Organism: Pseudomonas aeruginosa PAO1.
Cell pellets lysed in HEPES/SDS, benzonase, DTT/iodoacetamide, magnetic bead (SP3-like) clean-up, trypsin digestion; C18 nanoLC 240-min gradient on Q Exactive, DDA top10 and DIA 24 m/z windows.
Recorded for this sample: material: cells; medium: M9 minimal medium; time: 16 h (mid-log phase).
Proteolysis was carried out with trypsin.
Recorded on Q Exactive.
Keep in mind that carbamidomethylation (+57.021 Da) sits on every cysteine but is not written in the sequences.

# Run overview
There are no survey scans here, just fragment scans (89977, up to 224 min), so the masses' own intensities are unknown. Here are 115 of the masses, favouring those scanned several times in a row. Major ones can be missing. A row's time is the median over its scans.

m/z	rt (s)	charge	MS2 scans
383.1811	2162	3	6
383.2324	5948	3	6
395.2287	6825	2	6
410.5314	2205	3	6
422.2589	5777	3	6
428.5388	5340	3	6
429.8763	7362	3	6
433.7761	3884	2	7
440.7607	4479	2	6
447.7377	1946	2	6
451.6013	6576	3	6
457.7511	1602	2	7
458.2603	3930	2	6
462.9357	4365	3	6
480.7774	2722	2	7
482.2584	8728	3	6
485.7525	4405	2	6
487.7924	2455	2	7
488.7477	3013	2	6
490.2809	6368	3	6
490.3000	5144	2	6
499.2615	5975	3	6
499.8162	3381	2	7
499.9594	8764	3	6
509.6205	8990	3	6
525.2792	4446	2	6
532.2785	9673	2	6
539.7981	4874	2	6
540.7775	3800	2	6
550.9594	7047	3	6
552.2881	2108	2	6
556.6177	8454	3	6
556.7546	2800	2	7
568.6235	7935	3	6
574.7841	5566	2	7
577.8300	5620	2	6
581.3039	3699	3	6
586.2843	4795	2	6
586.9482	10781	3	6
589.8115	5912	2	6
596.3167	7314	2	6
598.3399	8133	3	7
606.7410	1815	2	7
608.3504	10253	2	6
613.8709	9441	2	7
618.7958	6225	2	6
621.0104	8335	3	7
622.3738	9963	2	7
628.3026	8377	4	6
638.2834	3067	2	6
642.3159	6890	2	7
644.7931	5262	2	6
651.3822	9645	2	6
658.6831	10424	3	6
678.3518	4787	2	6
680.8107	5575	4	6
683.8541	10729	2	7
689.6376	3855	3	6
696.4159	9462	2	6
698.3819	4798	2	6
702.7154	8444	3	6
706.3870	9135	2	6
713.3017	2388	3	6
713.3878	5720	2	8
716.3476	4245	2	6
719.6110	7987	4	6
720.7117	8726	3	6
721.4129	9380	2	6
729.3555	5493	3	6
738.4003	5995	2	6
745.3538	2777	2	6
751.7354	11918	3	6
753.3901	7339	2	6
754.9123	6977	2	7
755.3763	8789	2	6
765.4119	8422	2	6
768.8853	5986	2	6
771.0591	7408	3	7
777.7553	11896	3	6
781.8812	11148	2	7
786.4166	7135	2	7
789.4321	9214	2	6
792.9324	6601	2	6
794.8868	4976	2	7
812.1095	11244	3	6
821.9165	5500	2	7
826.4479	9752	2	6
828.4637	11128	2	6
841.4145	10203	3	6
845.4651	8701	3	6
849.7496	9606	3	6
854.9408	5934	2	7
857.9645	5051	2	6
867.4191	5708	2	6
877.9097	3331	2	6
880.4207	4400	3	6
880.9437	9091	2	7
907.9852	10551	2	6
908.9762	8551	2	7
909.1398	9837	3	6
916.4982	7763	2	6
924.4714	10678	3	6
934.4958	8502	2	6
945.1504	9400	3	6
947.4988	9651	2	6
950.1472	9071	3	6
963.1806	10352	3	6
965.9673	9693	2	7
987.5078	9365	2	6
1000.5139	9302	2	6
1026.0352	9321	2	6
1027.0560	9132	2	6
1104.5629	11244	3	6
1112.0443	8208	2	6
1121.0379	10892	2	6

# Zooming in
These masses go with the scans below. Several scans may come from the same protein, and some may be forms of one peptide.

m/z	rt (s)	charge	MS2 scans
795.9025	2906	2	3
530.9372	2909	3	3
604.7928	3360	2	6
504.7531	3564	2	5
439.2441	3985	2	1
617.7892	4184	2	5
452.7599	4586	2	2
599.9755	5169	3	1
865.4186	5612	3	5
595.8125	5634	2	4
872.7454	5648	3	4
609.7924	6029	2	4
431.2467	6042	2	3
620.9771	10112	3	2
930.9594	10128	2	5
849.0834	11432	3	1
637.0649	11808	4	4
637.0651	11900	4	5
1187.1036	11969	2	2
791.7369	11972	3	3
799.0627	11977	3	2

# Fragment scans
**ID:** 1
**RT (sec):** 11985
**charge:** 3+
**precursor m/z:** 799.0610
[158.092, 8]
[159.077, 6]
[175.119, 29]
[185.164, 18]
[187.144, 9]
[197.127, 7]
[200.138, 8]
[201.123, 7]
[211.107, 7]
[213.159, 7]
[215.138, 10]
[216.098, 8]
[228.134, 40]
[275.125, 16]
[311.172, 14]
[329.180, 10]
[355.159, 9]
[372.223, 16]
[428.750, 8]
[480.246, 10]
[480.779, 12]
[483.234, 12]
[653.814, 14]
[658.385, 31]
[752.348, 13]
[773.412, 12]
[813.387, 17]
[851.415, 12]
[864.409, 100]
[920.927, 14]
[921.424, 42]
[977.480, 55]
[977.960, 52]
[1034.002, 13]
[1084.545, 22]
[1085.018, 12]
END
Peptide call: LNTIISEACEGLAEVDGALIER with a sodium ion in place of a proton (+21.982 Da) (unlocalised), 0.40
Fragment ions: 175.119: y1 +R, 658.385: y6, 773.412: y7 +D, 920.927: y17^2+, 1034.002: y19^2+ +II, 228.134: b2 +LN, 329.180: b3 +T, 158.092: y1-NH3, 211.107: b2-NH3, 311.172: b3-H2O, 200.138: a2

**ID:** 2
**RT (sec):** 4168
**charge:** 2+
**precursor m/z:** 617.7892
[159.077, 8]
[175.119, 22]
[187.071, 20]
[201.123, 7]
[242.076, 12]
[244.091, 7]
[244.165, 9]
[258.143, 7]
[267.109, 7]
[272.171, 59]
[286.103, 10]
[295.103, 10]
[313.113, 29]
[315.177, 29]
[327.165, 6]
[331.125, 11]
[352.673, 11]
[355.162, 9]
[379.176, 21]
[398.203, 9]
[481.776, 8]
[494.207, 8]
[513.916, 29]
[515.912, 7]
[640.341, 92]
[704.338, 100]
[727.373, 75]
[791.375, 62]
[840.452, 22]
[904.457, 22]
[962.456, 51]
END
Peptide call: ADGSLSPLDM(+15.99)GR, 0.99
Fragment ions: 175.119: y1 +R, 379.176: y3 +M(+15.99)G, 494.207: y4 +D, 704.338: y6 +PL, 352.673: y6^2+, 791.375: y7 +S, 904.457: y8 +L, 187.071: b2 +AD, 244.091: b3 +G, 331.125: b4 +S, 315.177: y3-CH4SO, 640.341: y6-CH4SO, 727.373: y7-CH4SO, 840.452: y8-CH4SO, 313.113: b4-H2O, 159.077: a2, 201.123: SL internal, 258.143: GSL internal

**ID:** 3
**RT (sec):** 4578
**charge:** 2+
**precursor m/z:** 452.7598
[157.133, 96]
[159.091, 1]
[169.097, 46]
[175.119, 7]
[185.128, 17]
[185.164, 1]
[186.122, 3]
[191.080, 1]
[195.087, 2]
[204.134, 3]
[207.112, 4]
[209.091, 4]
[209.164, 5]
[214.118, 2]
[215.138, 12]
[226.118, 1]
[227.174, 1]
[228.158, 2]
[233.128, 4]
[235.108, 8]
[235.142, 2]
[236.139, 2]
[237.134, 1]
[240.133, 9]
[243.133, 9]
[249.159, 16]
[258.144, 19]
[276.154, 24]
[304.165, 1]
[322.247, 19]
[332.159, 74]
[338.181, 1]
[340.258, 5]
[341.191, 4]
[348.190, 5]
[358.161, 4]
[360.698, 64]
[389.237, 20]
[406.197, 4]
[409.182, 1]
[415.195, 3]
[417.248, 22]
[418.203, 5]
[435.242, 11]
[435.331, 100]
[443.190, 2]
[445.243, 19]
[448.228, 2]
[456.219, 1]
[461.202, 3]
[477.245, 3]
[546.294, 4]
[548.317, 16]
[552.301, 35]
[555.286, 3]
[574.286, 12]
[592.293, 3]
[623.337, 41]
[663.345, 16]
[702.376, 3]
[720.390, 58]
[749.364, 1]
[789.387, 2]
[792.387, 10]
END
Peptide call: ALPAYIEK, 0.99
Fragment ions: 276.154: y2 +EK, 389.237: y3 +I, 552.301: y4 +Y, 623.337: y5 +A, 720.390: y6 +P, 360.698: y6^2+, 185.128: b2 +AL, 258.144: y2-H2O, 702.376: y6-H2O, 157.133: a2, 169.097: PA internal, 207.112: AY-CO internal, 215.138: IE-CO internal, 235.108: AY internal, 243.133: IE internal, 332.159: PAY internal, 348.190: AYI internal, 406.197: YIE internal, 445.243: LPAY internal, 574.286: PAYIE internal

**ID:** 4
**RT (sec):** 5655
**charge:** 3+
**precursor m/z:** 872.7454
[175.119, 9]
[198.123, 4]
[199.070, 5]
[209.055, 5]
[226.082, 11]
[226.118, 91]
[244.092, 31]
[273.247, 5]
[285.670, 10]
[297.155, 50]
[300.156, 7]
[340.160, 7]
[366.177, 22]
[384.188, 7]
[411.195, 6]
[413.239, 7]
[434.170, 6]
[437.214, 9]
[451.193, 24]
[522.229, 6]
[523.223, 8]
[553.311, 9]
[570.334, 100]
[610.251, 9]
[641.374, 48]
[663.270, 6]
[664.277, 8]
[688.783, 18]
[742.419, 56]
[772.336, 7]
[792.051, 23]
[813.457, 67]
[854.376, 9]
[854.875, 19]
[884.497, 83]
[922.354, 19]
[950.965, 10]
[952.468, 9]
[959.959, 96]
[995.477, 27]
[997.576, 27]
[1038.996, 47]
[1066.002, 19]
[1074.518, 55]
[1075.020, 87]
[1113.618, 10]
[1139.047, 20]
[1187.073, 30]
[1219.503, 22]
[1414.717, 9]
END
Peptide call: ENPQASAPQAADSSQDLAATAPGQLR with a sodium ion in place of a proton (+21.982 Da); the site is not settled, 0.90
Fragment ions: 175.119: y1 +R, 570.334: y5, 285.670: y5^2+, 641.374: y6 +A, 742.419: y7 +T, 813.457: y8 +A, 884.497: y9 +A, 997.576: y10 +L, 1414.717: y14, 959.959: y19^2+, 995.477: y20^2+ +A, 1038.996: y21^2+ +S, 1074.518: y22^2+ +A, 1187.073: y24^2+ +PQ, 244.092: b2 +EN, 553.311: y5-NH3, 950.965: y19-H2O^2+, 1066.002: y22-NH3^2+, 226.082: b2-H2O, 451.193: b4-H2O, 522.229: b5-H2O, 610.251: b6-NH3, 198.123: PQ-CO internal, 209.055: AD(+21.98) internal, 226.118: PQ internal, 297.155: PQA internal, 300.156: DLA internal, 340.160: NPQ internal, 384.188: PQAS internal, 411.195: NPQA internal, 1075.020: y22^2+ M+1

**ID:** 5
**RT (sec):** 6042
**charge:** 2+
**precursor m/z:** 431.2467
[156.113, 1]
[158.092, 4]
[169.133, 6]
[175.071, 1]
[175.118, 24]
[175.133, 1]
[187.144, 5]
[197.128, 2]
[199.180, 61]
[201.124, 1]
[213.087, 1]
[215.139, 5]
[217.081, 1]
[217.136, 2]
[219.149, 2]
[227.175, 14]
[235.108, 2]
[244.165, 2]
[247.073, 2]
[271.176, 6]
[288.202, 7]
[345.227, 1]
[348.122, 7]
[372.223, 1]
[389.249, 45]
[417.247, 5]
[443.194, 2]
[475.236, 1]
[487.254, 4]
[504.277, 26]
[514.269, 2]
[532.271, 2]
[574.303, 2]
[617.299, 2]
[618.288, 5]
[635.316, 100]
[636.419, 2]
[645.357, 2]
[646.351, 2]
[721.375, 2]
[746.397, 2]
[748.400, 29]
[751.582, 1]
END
Peptide call: LLMDTLR, 0.99
Fragment ions: 175.118: y1 +R, 288.202: y2 +L, 389.249: y3 +T, 504.277: y4 +D, 635.316: y5 +M, 748.400: y6 +L, 227.175: b2 +LL, 158.092: y1-NH3, 271.176: y2-NH3, 372.223: y3-NH3, 487.254: y4-NH3, 618.288: y5-NH3, 199.180: a2, 187.144: TL-CO internal, 197.128: TL-H2O internal, 215.139: TL internal, 217.081: DT internal, 247.073: MD internal, 348.122: MDT internal

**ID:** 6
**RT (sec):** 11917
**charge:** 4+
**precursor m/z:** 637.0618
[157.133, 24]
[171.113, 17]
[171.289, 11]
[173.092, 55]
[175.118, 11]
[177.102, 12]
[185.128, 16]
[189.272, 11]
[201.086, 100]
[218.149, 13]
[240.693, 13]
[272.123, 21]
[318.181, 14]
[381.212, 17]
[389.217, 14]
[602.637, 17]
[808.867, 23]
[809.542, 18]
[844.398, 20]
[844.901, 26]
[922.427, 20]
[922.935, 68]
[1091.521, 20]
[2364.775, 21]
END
Peptide call: AEALGFLGVAESATHHEMAELYAK, 0.90
Fragment ions: 218.149: y2 +AK, 381.212: y3 +Y, 1091.521: y9, 808.867: y14^2+, 844.398: y15^2+ +A, 922.427: y17^2+ +GV, 201.086: b2 +AE, 272.123: b3 +A, 173.092: a2, 157.133: AL-CO internal, 171.113: LG internal, 185.128: AL internal, 318.181: LGF internal, 389.217: ALGF internal, 844.901: y15^2+ M+1

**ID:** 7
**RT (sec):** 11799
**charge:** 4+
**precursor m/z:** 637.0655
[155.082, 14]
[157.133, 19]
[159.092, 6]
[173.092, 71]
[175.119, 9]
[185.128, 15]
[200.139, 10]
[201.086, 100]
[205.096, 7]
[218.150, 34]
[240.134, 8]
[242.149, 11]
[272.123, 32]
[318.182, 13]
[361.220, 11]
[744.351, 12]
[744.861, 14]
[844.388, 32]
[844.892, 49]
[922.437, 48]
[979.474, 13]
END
Same precursor as scan 6, but 2 min earlier. Shared peaks include that scan's b2, b3, y2, y15^2+ and y17^2+.
Peptide call: AEALGFLGVAESATHHEMAELYAK, 0.90
Fragment ions: 218.150: y2 +AK, 744.351: y13^2+, 844.388: y15^2+ +AE, 922.437: y17^2+ +GV, 201.086: b2 +AE, 272.123: b3 +A, 200.139: y2-H2O, 173.092: a2, 157.133: AL-CO internal, 185.128: AL internal, 205.096: GF internal, 242.149: ALG internal, 318.182: LGF internal, 844.892: y15^2+ M+1

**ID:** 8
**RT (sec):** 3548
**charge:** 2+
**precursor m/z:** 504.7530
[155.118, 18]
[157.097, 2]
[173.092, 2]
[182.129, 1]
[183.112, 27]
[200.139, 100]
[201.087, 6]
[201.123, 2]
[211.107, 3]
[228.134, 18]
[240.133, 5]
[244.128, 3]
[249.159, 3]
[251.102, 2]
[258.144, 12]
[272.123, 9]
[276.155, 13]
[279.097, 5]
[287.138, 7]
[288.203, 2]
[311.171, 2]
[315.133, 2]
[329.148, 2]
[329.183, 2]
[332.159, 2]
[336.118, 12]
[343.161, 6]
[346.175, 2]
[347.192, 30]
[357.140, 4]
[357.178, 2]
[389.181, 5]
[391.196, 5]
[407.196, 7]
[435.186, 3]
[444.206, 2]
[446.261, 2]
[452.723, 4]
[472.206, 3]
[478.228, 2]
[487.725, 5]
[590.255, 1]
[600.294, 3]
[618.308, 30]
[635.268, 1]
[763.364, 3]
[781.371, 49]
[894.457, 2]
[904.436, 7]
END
Peptide call: NLYDGVAEK, 0.99
Fragment ions: 276.155: y2 +EK, 347.192: y3 +A, 446.261: y4 +V, 618.308: y6 +DG, 781.371: y7 +Y, 894.457: y8 +L, 228.134: b2 +NL, 391.196: b3 +Y, 258.144: y2-H2O, 329.183: y3-H2O, 600.294: y6-H2O, 763.364: y7-H2O, 211.107: b2-NH3, 200.139: a2, 157.097: GV internal, 173.092: AE-CO internal, 201.087: AE internal, 251.102: YD-CO internal, 272.123: DGV internal, 279.097: YD internal, 336.118: YDG internal, 343.161: DGVA internal, 357.178: GVAE internal, 435.186: YDGV internal

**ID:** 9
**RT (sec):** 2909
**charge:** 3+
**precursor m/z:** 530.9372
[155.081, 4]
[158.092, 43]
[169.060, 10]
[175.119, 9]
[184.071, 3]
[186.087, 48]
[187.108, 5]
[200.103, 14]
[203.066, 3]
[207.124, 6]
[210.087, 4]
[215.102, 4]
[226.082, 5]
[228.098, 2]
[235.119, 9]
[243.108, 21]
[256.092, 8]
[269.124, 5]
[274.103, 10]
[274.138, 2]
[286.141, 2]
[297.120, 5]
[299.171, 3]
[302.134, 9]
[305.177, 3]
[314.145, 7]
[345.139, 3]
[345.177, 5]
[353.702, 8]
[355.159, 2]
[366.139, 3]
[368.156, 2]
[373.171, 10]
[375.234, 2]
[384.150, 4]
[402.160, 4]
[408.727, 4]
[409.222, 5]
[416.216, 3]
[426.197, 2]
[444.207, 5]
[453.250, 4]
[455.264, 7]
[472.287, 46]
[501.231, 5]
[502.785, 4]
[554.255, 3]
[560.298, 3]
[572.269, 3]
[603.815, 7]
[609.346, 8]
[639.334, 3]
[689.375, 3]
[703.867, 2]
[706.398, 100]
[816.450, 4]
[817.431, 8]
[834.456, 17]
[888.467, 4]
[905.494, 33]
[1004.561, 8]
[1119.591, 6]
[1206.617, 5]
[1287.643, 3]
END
Peptide call: NAGAASDVAQPHPSIR, 0.99
Fragment ions: 175.119: y1 +R, 375.234: y3 +SI, 472.287: y4 +P, 609.346: y5 +H, 305.177: y5^2+, 706.398: y6 +P, 353.702: y6^2+, 834.456: y7 +Q, 905.494: y8 +A, 453.250: y8^2+, 1004.561: y9 +V, 502.785: y9^2+, 1119.591: y10 +D, 560.298: y10^2+, 1206.617: y11 +S, 603.815: y11^2+, 639.334: y12^2+ +A, 186.087: b2 +NA, 243.108: b3 +G, 314.145: b4 +A, 455.264: y4-NH3, 689.375: y6-NH3, 816.450: y7-H2O, 817.431: y7-NH3, 408.727: y7-H2O^2+, 409.222: y7-NH3^2+, 888.467: y8-NH3, 169.060: b2-NH3, 226.082: b3-NH3, 297.120: b4-NH3, 368.156: b5-NH3, 158.092: a2, 187.108: DV-CO internal, 200.103: AQ internal, 203.066: SD internal, 207.124: PH-CO internal, 215.102: DV internal, 235.119: PH internal, 256.092: ASD-H2O internal, 274.103: ASD internal, 286.141: DVA internal, 299.171: VAQ internal, 302.134: SDV internal, 345.139: AASD internal, 373.171: ASDV internal

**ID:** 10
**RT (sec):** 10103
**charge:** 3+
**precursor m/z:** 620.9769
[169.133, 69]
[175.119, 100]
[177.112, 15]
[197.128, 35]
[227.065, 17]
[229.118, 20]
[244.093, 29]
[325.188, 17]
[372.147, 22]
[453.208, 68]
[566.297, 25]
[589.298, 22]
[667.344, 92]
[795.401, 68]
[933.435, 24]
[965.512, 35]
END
Peptide call: DQQFTYLGLQTLYDR, 0.99
Fragment ions: 175.119: y1 +R, 453.208: y3 +YD, 566.297: y4 +L, 667.344: y5 +T, 795.401: y6 +Q, 965.512: y8 +GL, 244.093: b2 +DQ, 372.147: b3 +Q, 227.065: b2-NH3

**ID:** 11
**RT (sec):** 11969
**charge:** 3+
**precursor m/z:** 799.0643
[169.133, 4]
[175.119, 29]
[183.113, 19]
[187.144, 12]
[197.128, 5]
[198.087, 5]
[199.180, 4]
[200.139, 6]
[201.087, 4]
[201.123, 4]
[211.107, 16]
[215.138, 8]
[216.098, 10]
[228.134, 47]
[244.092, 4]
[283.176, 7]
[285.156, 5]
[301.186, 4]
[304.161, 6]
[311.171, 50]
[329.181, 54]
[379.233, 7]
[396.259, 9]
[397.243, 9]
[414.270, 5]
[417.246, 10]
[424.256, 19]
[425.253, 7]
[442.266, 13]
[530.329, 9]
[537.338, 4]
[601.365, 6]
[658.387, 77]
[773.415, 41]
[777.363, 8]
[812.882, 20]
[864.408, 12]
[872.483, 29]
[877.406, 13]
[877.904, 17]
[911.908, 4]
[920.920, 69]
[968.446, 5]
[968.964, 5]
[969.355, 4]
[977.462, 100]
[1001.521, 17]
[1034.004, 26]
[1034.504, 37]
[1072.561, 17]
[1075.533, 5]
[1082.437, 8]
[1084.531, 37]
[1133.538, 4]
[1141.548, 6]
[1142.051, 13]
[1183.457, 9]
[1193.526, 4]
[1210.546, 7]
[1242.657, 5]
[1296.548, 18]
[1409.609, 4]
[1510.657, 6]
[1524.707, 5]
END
Peptide call: LNTIISEACEGLAEVDGALIER plus a sodium ion in place of a proton (+21.982 Da), site not determined, 0.90
Fragment ions: 175.119: y1 +R, 304.161: y2 +E, 417.246: y3 +I, 530.329: y4 +L, 601.365: y5 +A, 301.186: y5^2+, 658.387: y6 +G, 773.415: y7 +D, 872.483: y8 +V, 1001.521: y9 +E, 1072.561: y10 +A, 1242.657: y12 +GL, 777.363: y14^2+ +CE(+21.98), 812.882: y15^2+ +A, 877.406: y16^2+ +E, 920.920: y17^2+ +S, 977.462: y18^2+ +I, 1034.004: y19^2+ +I, 1084.531: y20^2+ +T, 1141.548: y21^2+ +N, 228.134: b2 +LN, 329.181: b3 +T, 442.266: b4 +I, 1210.546: b11, 911.908: y17-H2O^2+, 211.107: b2-NH3, 311.171: b3-H2O, 424.256: b4-H2O, 537.338: b5-H2O, 200.139: a2, 414.270: a4, 183.113: IS-H2O internal, 187.144: TI-CO internal, 197.128: TI-H2O internal, 198.087: NT-H2O internal, 201.087: EA internal, 201.123: IS internal, 215.138: TI internal, 216.098: NT internal, 244.092: DGA internal, 877.904: y16^2+ M+1, 1034.504: y19^2+ M+1, 1142.051: y21^2+ M+1

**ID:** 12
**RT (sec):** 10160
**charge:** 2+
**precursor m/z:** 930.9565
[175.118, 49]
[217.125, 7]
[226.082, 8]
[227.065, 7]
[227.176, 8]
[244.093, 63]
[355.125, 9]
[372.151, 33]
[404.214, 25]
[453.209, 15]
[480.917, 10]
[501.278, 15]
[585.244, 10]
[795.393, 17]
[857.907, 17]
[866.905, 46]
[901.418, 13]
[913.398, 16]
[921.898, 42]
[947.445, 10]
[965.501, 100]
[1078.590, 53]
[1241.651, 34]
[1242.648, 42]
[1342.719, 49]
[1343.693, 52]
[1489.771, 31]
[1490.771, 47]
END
The same neutral mass as scan 10, in a different charge state. The peaks in common include that scan's b2, b3, y1, y3, y6 and y8.
Peptide call: DQQFTYLGLQTLYDR, 0.99
Fragment ions: 175.118: y1 +R, 453.209: y3 +YD, 795.393: y6 +QTL, 965.501: y8 +GL, 1078.590: y9 +L, 1241.651: y10 +Y, 1489.771: y12 +FT, 244.093: b2 +DQ, 372.151: b3 +Q, 226.082: b2-H2O, 227.065: b2-NH3, 355.125: b3-NH3, 1242.648: y10 M+1, 1490.771: y12 M+1

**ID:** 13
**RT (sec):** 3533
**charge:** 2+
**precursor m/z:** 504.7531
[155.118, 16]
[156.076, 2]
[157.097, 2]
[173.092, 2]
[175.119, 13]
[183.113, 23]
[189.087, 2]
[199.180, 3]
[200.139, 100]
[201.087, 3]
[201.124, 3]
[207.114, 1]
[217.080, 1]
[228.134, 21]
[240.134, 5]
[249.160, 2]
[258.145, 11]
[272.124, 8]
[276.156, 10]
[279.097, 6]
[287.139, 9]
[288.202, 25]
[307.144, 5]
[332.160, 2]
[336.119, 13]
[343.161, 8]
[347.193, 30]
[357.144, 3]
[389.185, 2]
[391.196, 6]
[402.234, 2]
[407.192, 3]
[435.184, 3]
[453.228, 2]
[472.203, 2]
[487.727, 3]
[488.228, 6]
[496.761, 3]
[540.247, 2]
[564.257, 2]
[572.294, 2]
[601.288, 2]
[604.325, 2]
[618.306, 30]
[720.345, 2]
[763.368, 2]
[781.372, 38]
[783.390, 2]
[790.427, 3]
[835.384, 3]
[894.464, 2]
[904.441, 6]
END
Same precursor as scan 8 and at about the same time. The peaks in common include that scan's b2, b3, y2, y3, y6, y7 and y8.
Peptide call: NLYDGVAEK, 0.99
Fragment ions: 276.156: y2 +EK, 347.193: y3 +A, 618.306: y6 +DGV, 781.372: y7 +Y, 894.464: y8 +L, 228.134: b2 +NL, 391.196: b3 +Y, 258.145: y2-H2O, 601.288: y6-NH3, 763.368: y7-H2O, 200.139: a2, 157.097: GV internal, 173.092: AE-CO internal, 201.087: AE internal, 272.124: DGV internal, 279.097: YD internal, 336.119: YDG internal, 343.161: DGVA internal

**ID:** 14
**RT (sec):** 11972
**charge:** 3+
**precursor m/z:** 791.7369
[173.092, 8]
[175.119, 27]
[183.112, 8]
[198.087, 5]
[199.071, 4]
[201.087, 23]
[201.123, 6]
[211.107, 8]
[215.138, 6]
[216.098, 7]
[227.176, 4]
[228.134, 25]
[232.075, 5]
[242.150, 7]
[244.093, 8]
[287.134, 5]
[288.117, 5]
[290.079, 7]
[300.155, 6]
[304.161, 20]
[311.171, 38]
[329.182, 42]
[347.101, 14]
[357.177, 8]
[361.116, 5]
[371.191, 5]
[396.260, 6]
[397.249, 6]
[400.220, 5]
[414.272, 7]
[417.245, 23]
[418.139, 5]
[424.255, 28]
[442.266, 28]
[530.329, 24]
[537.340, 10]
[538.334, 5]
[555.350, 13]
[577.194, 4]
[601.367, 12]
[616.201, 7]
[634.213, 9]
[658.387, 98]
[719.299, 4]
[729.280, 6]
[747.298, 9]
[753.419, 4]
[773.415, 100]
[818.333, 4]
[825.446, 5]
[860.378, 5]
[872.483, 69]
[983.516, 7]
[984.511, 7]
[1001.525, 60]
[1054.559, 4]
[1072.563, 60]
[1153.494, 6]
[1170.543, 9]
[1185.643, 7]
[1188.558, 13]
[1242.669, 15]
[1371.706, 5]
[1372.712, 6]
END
Compared with scan 11, this peptide measures about 21.98 Da lighter. Recurring here: scan 11's y4, y5, y6, y7, y8, y9, y10 and y12. Shifted by that mass: scan 11's b11 to 1188.558.
Peptide call: LNTIISEACEGLAEVDGALIER, 0.99
Fragment ions: 175.119: y1 +R, 304.161: y2 +E, 417.245: y3 +I, 530.329: y4 +L, 601.367: y5 +A, 658.387: y6 +G, 773.415: y7 +D, 872.483: y8 +V, 1001.525: y9 +E, 1072.563: y10 +A, 1185.643: y11 +L, 1242.669: y12 +G, 1371.706: y13 +E, 228.134: b2 +LN, 329.182: b3 +T, 442.266: b4 +I, 555.350: b5 +I, 1188.558: b11, 287.134: y2-NH3, 400.220: y3-NH3, 983.516: y9-H2O, 1054.559: y10-H2O, 211.107: b2-NH3, 311.171: b3-H2O, 424.255: b4-H2O, 537.340: b5-H2O, 753.419: b7-H2O, 1170.543: b11-H2O, 414.272: a4, 173.092: EA-CO internal, 183.112: IS-H2O internal, 198.087: NT-H2O internal, 201.087: EA internal, 201.123: IS internal, 215.138: TI internal, 216.098: NT internal, 227.176: II internal, 232.075: AC internal, 242.150: GLA internal, 244.093: DGA internal, 288.117: SEA internal, 290.079: CE internal, 300.155: EGL internal, 347.101: CEG internal, 357.177: DGAL internal, 361.116: EAC internal, 371.191: EGLA internal, 418.139: ACEG internal, 984.511: y9-H2O M+1, 1372.712: y13 M+1

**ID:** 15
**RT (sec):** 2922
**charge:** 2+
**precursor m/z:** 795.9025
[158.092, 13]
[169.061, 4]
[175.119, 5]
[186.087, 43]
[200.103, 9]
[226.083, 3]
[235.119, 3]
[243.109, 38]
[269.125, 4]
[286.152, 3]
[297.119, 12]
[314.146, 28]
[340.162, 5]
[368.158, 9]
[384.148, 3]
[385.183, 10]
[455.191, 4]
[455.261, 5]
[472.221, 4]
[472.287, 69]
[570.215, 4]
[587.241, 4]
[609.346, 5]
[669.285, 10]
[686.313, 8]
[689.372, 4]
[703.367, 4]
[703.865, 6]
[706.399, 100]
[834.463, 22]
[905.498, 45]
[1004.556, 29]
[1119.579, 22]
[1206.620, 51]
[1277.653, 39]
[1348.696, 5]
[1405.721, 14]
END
Same neutral mass as scan 9, in a different charge state and at about the same time. Recurring here: scan 9's y4, y5, y6, y7, y8, y9, y10 and y11.
Peptide call: NAGAASDVAQPHPSIR, 0.99
Fragment ions: 175.119: y1 +R, 472.287: y4 +PSI, 609.346: y5 +H, 706.399: y6 +P, 834.463: y7 +Q, 905.498: y8 +A, 1004.556: y9 +V, 1119.579: y10 +D, 1206.620: y11 +S, 1277.653: y12 +A, 1348.696: y13 +A, 1405.721: y14 +G, 703.367: y14^2+, 186.087: b2 +NA, 243.109: b3 +G, 314.146: b4 +A, 385.183: b5 +A, 472.221: b6 +S, 587.241: b7 +D, 686.313: b8 +V, 455.261: y4-NH3, 689.372: y6-NH3, 169.061: b2-NH3, 226.083: b3-NH3, 297.119: b4-NH3, 368.158: b5-NH3, 455.191: b6-NH3, 570.215: b7-NH3, 669.285: b8-NH3, 158.092: a2, 286.152: a4, 200.103: AQ internal, 235.119: PH internal, 703.865: y14^2+ M+1

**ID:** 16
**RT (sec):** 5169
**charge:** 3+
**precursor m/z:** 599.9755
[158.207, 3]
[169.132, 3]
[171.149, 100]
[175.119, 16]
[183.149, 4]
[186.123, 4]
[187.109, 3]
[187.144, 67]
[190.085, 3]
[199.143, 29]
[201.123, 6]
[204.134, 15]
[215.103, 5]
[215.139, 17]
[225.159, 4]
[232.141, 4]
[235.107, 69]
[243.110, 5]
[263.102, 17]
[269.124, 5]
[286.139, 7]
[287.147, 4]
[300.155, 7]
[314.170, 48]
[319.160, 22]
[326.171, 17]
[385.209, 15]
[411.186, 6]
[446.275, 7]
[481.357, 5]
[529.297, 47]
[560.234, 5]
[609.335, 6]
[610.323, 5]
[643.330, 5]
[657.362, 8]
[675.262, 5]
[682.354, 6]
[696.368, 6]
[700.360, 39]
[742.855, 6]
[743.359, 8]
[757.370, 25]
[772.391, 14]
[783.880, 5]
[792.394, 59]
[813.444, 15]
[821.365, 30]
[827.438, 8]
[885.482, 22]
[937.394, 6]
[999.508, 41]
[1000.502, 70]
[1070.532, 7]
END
Peptide call: TLVEREPNYSYVTAR, 0.99
Fragment ions: 175.119: y1 +R, 446.275: y4 +VTA, 609.335: y5 +Y, 696.368: y6 +S, 1070.532: y9 +PNY, 742.855: y12^2+ +ERE, 792.394: y13^2+ +V, 215.139: b2 +TL, 783.880: y13-NH3^2+, 187.144: a2, 743.359: y12^2+ M+1
Likely interfering peptide: VVDIDQSPIGR (2+, m/z 599.82): 199.143: b2, 232.141: y2, 314.170: b3, 757.370: b7, 772.391: y7, 885.482: y8, 1000.502: y9

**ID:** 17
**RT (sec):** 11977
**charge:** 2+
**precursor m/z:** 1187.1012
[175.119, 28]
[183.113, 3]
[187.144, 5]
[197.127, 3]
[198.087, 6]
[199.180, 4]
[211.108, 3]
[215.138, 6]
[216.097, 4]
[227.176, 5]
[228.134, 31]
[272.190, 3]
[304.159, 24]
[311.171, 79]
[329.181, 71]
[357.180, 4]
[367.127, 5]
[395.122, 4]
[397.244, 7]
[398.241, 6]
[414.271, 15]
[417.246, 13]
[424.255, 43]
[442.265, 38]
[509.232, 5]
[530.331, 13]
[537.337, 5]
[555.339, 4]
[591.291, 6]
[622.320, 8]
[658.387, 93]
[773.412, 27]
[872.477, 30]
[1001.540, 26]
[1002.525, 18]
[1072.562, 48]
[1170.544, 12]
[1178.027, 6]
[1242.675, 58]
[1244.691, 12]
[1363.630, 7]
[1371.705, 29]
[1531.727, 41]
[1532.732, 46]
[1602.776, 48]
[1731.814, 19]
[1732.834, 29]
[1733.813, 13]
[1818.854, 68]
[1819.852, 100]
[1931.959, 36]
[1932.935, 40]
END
The same neutral mass as scan 14, in a different charge state and at about the same time. Recurring here: scan 14's y4, y6, y7, y8, y9, y10, y12 and y13.
Peptide call: LNTIISEACEGLAEVDGALIER, 0.99
Fragment ions: 175.119: y1 +R, 304.159: y2 +E, 417.246: y3 +I, 530.331: y4 +L, 658.387: y6 +GA, 773.412: y7 +D, 872.477: y8 +V, 1001.540: y9 +E, 1072.562: y10 +A, 1242.675: y12 +GL, 1371.705: y13 +E, 1531.727: y14 +C, 1602.776: y15 +A, 1731.814: y16 +E, 1818.854: y17 +S, 1931.959: y18 +I, 228.134: b2 +LN, 329.181: b3 +T, 442.265: b4 +I, 211.108: b2-NH3, 311.171: b3-H2O, 424.255: b4-H2O, 537.337: b5-H2O, 1170.544: b11-H2O, 414.271: a4, 187.144: TI-CO internal, 197.127: TI-H2O internal, 198.087: NT-H2O internal, 199.180: II-CO internal, 215.138: TI internal, 216.097: NT internal, 227.176: II internal, 1532.732: y14 M+1, 1819.852: y17 M+1

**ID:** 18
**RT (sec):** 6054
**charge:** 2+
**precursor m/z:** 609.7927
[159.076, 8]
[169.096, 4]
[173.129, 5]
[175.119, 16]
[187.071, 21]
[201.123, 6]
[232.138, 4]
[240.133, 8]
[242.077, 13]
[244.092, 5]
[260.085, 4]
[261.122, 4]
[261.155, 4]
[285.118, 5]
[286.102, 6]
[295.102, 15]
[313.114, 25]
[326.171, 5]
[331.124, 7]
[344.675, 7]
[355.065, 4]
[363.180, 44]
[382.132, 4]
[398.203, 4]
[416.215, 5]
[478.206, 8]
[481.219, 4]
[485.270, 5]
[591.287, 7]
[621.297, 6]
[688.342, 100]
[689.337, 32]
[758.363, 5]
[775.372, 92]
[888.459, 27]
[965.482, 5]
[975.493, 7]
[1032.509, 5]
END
Compared with scan 2, this peptide measures about 15.99 Da lighter. The peaks in common include that scan's b2, b3, b4 and y1. Shifted by that mass, divided by the ion's charge: scan 2's y3 to 363.180, y4 to 478.206, y6 to 688.342, y6^2+ to 344.675, y7 to 775.372.
Peptide call: ADGSLSPLDMGR, 0.99
Fragment ions: 175.119: y1 +R, 232.138: y2 +G, 363.180: y3 +M, 478.206: y4 +D, 591.287: y5 +L, 688.342: y6 +P, 344.675: y6^2+, 775.372: y7 +S, 888.459: y8 +L, 975.493: y9 +S, 1032.509: y10 +G, 187.071: b2 +AD, 244.092: b3 +G, 331.124: b4 +S, 313.114: b4-H2O, 159.076: a2, 173.129: SL-CO internal, 201.123: SL internal, 242.077: DGS-H2O internal, 260.085: DGS internal, 326.171: PLD internal

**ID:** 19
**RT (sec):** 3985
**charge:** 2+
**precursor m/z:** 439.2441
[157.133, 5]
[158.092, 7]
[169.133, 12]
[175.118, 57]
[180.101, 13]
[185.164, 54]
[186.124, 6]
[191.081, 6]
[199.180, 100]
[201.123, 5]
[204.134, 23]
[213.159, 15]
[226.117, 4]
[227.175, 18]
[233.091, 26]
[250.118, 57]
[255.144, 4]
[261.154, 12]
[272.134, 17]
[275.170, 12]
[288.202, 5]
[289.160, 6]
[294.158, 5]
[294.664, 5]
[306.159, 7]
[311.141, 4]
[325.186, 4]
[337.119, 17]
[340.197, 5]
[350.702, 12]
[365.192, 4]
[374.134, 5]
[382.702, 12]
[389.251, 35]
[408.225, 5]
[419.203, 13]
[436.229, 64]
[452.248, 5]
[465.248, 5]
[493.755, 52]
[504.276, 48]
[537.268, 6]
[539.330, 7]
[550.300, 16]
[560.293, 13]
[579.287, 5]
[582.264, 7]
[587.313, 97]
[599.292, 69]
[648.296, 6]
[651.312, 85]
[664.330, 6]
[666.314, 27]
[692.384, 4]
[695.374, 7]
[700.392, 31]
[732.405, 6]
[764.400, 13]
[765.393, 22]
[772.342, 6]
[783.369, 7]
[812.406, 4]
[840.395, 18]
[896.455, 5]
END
Relative to scan 5, this peptide measures about 15.99 Da heavier. The peaks in common include scan 5's b2, y1, y2, y3 and y4. Shifted by that mass: scan 5's y5 to 651.312, y6 to 764.400.
Peptide call: LLM(+15.99)DTLR, 0.99
Fragment ions: 175.118: y1 +R, 288.202: y2 +L, 389.251: y3 +T, 504.276: y4 +D, 651.312: y5 +M(+15.99), 764.400: y6 +L, 382.702: y6^2+, 227.175: b2 +LL, 158.092: y1-NH3, 587.313: y5-CH4SO, 700.392: y6-CH4SO, 350.702: y6-CH4SO^2+, 199.180: a2

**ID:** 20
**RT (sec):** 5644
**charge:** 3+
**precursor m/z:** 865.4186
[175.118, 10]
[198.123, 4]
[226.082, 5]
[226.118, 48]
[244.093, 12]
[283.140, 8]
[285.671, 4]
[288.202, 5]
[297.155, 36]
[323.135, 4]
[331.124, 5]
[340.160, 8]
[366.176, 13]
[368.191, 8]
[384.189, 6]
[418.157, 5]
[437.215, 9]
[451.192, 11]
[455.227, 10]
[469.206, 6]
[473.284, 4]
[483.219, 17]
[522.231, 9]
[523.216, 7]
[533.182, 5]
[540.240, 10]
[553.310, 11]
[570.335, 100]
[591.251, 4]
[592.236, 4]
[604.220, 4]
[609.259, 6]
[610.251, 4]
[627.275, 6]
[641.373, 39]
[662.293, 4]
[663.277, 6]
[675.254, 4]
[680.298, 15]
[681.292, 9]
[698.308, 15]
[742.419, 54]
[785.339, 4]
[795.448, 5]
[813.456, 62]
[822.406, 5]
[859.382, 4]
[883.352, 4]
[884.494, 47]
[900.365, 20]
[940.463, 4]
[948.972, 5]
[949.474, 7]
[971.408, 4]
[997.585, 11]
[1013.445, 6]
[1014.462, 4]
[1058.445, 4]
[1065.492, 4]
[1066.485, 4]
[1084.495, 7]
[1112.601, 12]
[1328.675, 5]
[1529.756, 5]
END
Compared with scan 4, this peptide measures about 21.98 Da lighter. The peaks in common include scan 4's y1, y5, y5^2+, y6, y7, y8, y9 and y10. Moved by the same mass, divided by the ion's charge: scan 4's y19^2+ to 948.972.
Peptide call: ENPQASAPQAADSSQDLAATAPGQLR, 0.99
Fragment ions: 175.118: y1 +R, 288.202: y2 +L, 473.284: y4 +GQ, 570.335: y5 +P, 285.671: y5^2+, 641.373: y6 +A, 742.419: y7 +T, 813.456: y8 +A, 884.494: y9 +A, 997.585: y10 +L, 1112.601: y11 +D, 1529.756: y15, 948.972: y19^2+, 822.406: y25^3+, 244.093: b2 +EN, 469.206: b4 +PQ, 540.240: b5 +A, 627.275: b6 +S, 698.308: b7 +A, 1065.492: b11, 553.310: y5-NH3, 795.448: y8-H2O, 940.463: y19-NH3^2+, 226.082: b2-H2O, 323.135: b3-H2O, 451.192: b4-H2O, 522.231: b5-H2O, 523.216: b5-NH3, 609.259: b6-H2O, 610.251: b6-NH3, 680.298: b7-H2O, 198.123: PQ-CO internal, 226.118: PQ internal, 283.140: PGQ internal, 297.155: PQA internal, 331.124: SQD internal, 340.160: NPQ internal, 368.191: APQA internal, 384.189: PQAS internal, 418.157: DSSQ internal, 455.227: PQASA internal, 483.219: PQAAD internal, 949.474: y19^2+ M+1

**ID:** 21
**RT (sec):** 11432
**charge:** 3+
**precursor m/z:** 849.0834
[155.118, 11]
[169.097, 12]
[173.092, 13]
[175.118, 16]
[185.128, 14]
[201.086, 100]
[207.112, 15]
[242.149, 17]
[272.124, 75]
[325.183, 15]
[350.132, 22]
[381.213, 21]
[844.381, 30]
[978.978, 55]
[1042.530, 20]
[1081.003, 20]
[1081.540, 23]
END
Same neutral mass as scan 7, at another charge, but 6 min earlier. Shared peaks include that scan's b2, b3 and y15^2+.
Peptide call: AEALGFLGVAESATHHEMAELYAK, 0.90
Fragment ions: 381.213: y3 +YAK, 844.381: y15^2+, 978.978: y18^2+ +LGV, 201.086: b2 +AE, 272.124: b3 +A, 173.092: a2, 185.128: AL internal, 242.149: ALG internal

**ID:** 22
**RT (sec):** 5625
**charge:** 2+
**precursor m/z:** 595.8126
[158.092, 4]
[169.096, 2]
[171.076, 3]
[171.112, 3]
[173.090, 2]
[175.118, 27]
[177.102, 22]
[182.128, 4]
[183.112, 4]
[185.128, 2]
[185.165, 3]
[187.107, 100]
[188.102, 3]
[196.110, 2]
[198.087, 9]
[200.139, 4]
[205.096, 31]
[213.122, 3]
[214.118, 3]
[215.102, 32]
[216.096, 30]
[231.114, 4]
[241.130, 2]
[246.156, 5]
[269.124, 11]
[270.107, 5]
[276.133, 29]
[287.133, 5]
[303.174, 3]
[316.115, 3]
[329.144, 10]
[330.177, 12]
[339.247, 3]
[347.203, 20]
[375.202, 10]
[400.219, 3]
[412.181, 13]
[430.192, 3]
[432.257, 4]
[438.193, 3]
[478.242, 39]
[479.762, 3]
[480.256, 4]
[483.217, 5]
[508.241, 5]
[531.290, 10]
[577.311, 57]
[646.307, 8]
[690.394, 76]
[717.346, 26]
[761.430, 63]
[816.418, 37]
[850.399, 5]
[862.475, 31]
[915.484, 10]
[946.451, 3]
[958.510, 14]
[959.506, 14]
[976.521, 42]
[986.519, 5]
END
Peptide call: DVNTALVMTAR, 0.99
Fragment ions: 175.118: y1 +R, 246.156: y2 +A, 347.203: y3 +T, 478.242: y4 +M, 577.311: y5 +V, 690.394: y6 +L, 761.430: y7 +A, 862.475: y8 +T, 976.521: y9 +N, 215.102: b2 +DV, 329.144: b3 +N, 430.192: b4 +T, 158.092: y1-NH3, 330.177: y3-NH3, 958.510: y9-H2O, 479.762: y9-H2O^2+, 480.256: y9-NH3^2+, 412.181: b4-H2O, 483.217: b5-H2O, 187.107: a2, 173.090: TA internal, 185.128: AL internal, 188.102: NT-CO internal, 198.087: NT-H2O internal, 214.118: VN internal, 216.096: NT internal, 231.114: VM internal, 269.124: NTA-H2O internal, 287.133: NTA internal, 400.219: NTAL internal, 959.506: y9-H2O M+1
Likely interfering peptide: GFAVVADEVQR (2+, m/z 595.81): 205.096: b2, 276.133: b3, 303.174: y2, 375.202: b4, 531.290: y4, 717.346: y6, 816.418: y7, 915.484: y8, 986.519: y9

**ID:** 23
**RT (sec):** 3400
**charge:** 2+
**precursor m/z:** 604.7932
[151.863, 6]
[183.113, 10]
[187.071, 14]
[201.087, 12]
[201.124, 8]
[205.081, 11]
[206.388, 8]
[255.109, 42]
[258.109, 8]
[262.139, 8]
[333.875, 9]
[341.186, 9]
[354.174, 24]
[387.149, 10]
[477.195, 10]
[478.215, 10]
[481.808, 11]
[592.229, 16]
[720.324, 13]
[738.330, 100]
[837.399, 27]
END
Peptide call: NGTVVPYTDDK, 0.90
Fragment ions: 262.139: y2 +DK, 478.215: y4 +TD, 738.330: y6 +PY, 837.399: y7 +V, 720.324: y6-H2O, 255.109: b3-H2O, 354.174: b4-H2O, 183.113: TV-H2O internal, 201.124: TV internal, 477.195: PYTD internal, 592.229: PYTDD internal

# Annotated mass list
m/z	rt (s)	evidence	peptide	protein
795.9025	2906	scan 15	NAGAASDVAQPHPSIR	nrdA
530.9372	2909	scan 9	NAGAASDVAQPHPSIR	nrdA
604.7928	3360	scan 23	NGTVVPYTDDK	nrdA
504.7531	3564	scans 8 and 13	NLYDGVAEK	nrdA
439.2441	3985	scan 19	LLM(+15.99)DTLR	nrdA
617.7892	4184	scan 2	ADGSLSPLDM(+15.99)GR	nrdA
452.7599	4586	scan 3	ALPAYIEK	nrdA
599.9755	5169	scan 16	TLVEREPNYSYVTAR	nrdA
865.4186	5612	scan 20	ENPQASAPQAADSSQDLAATAPGQLR	nrdA
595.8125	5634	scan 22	DVNTALVMTAR	nrdA
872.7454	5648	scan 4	ENPQASAPQAADSSQDLAATAPGQLR + a sodium ion in place of a proton (+21.982 Da) (site open)	nrdA
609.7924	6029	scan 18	ADGSLSPLDMGR	nrdA
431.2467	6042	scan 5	LLMDTLR	nrdA
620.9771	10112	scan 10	DQQFTYLGLQTLYDR	nrdA
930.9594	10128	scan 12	DQQFTYLGLQTLYDR	nrdA
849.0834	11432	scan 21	AEALGFLGVAESATHHEMAELYAK	nrdA
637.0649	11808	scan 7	AEALGFLGVAESATHHEMAELYAK	nrdA
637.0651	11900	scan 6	AEALGFLGVAESATHHEMAELYAK	nrdA
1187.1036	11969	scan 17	LNTIISEACEGLAEVDGALIER	nrdA
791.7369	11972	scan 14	LNTIISEACEGLAEVDGALIER	nrdA
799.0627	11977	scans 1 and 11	LNTIISEACEGLAEVDGALIER with a sodium ion in place of a proton (+21.982 Da) (unlocalised)	nrdA

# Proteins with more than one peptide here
- Scans 2, 3, 4, 5, 6, 7, 8, 9, 10, 11, 12, 13, 14, 15, 16, 17, 18, 19, 20, 21, 22 and 23: 12 peptides of Ribonucleoside-diphosphate reductase (nrdA, Q9I4I1). These scans cover residues 8-33, 38-48, 134-149, 153-186, 191-264 and 292-306 of its 963 residues. Scan 1 may belong here too.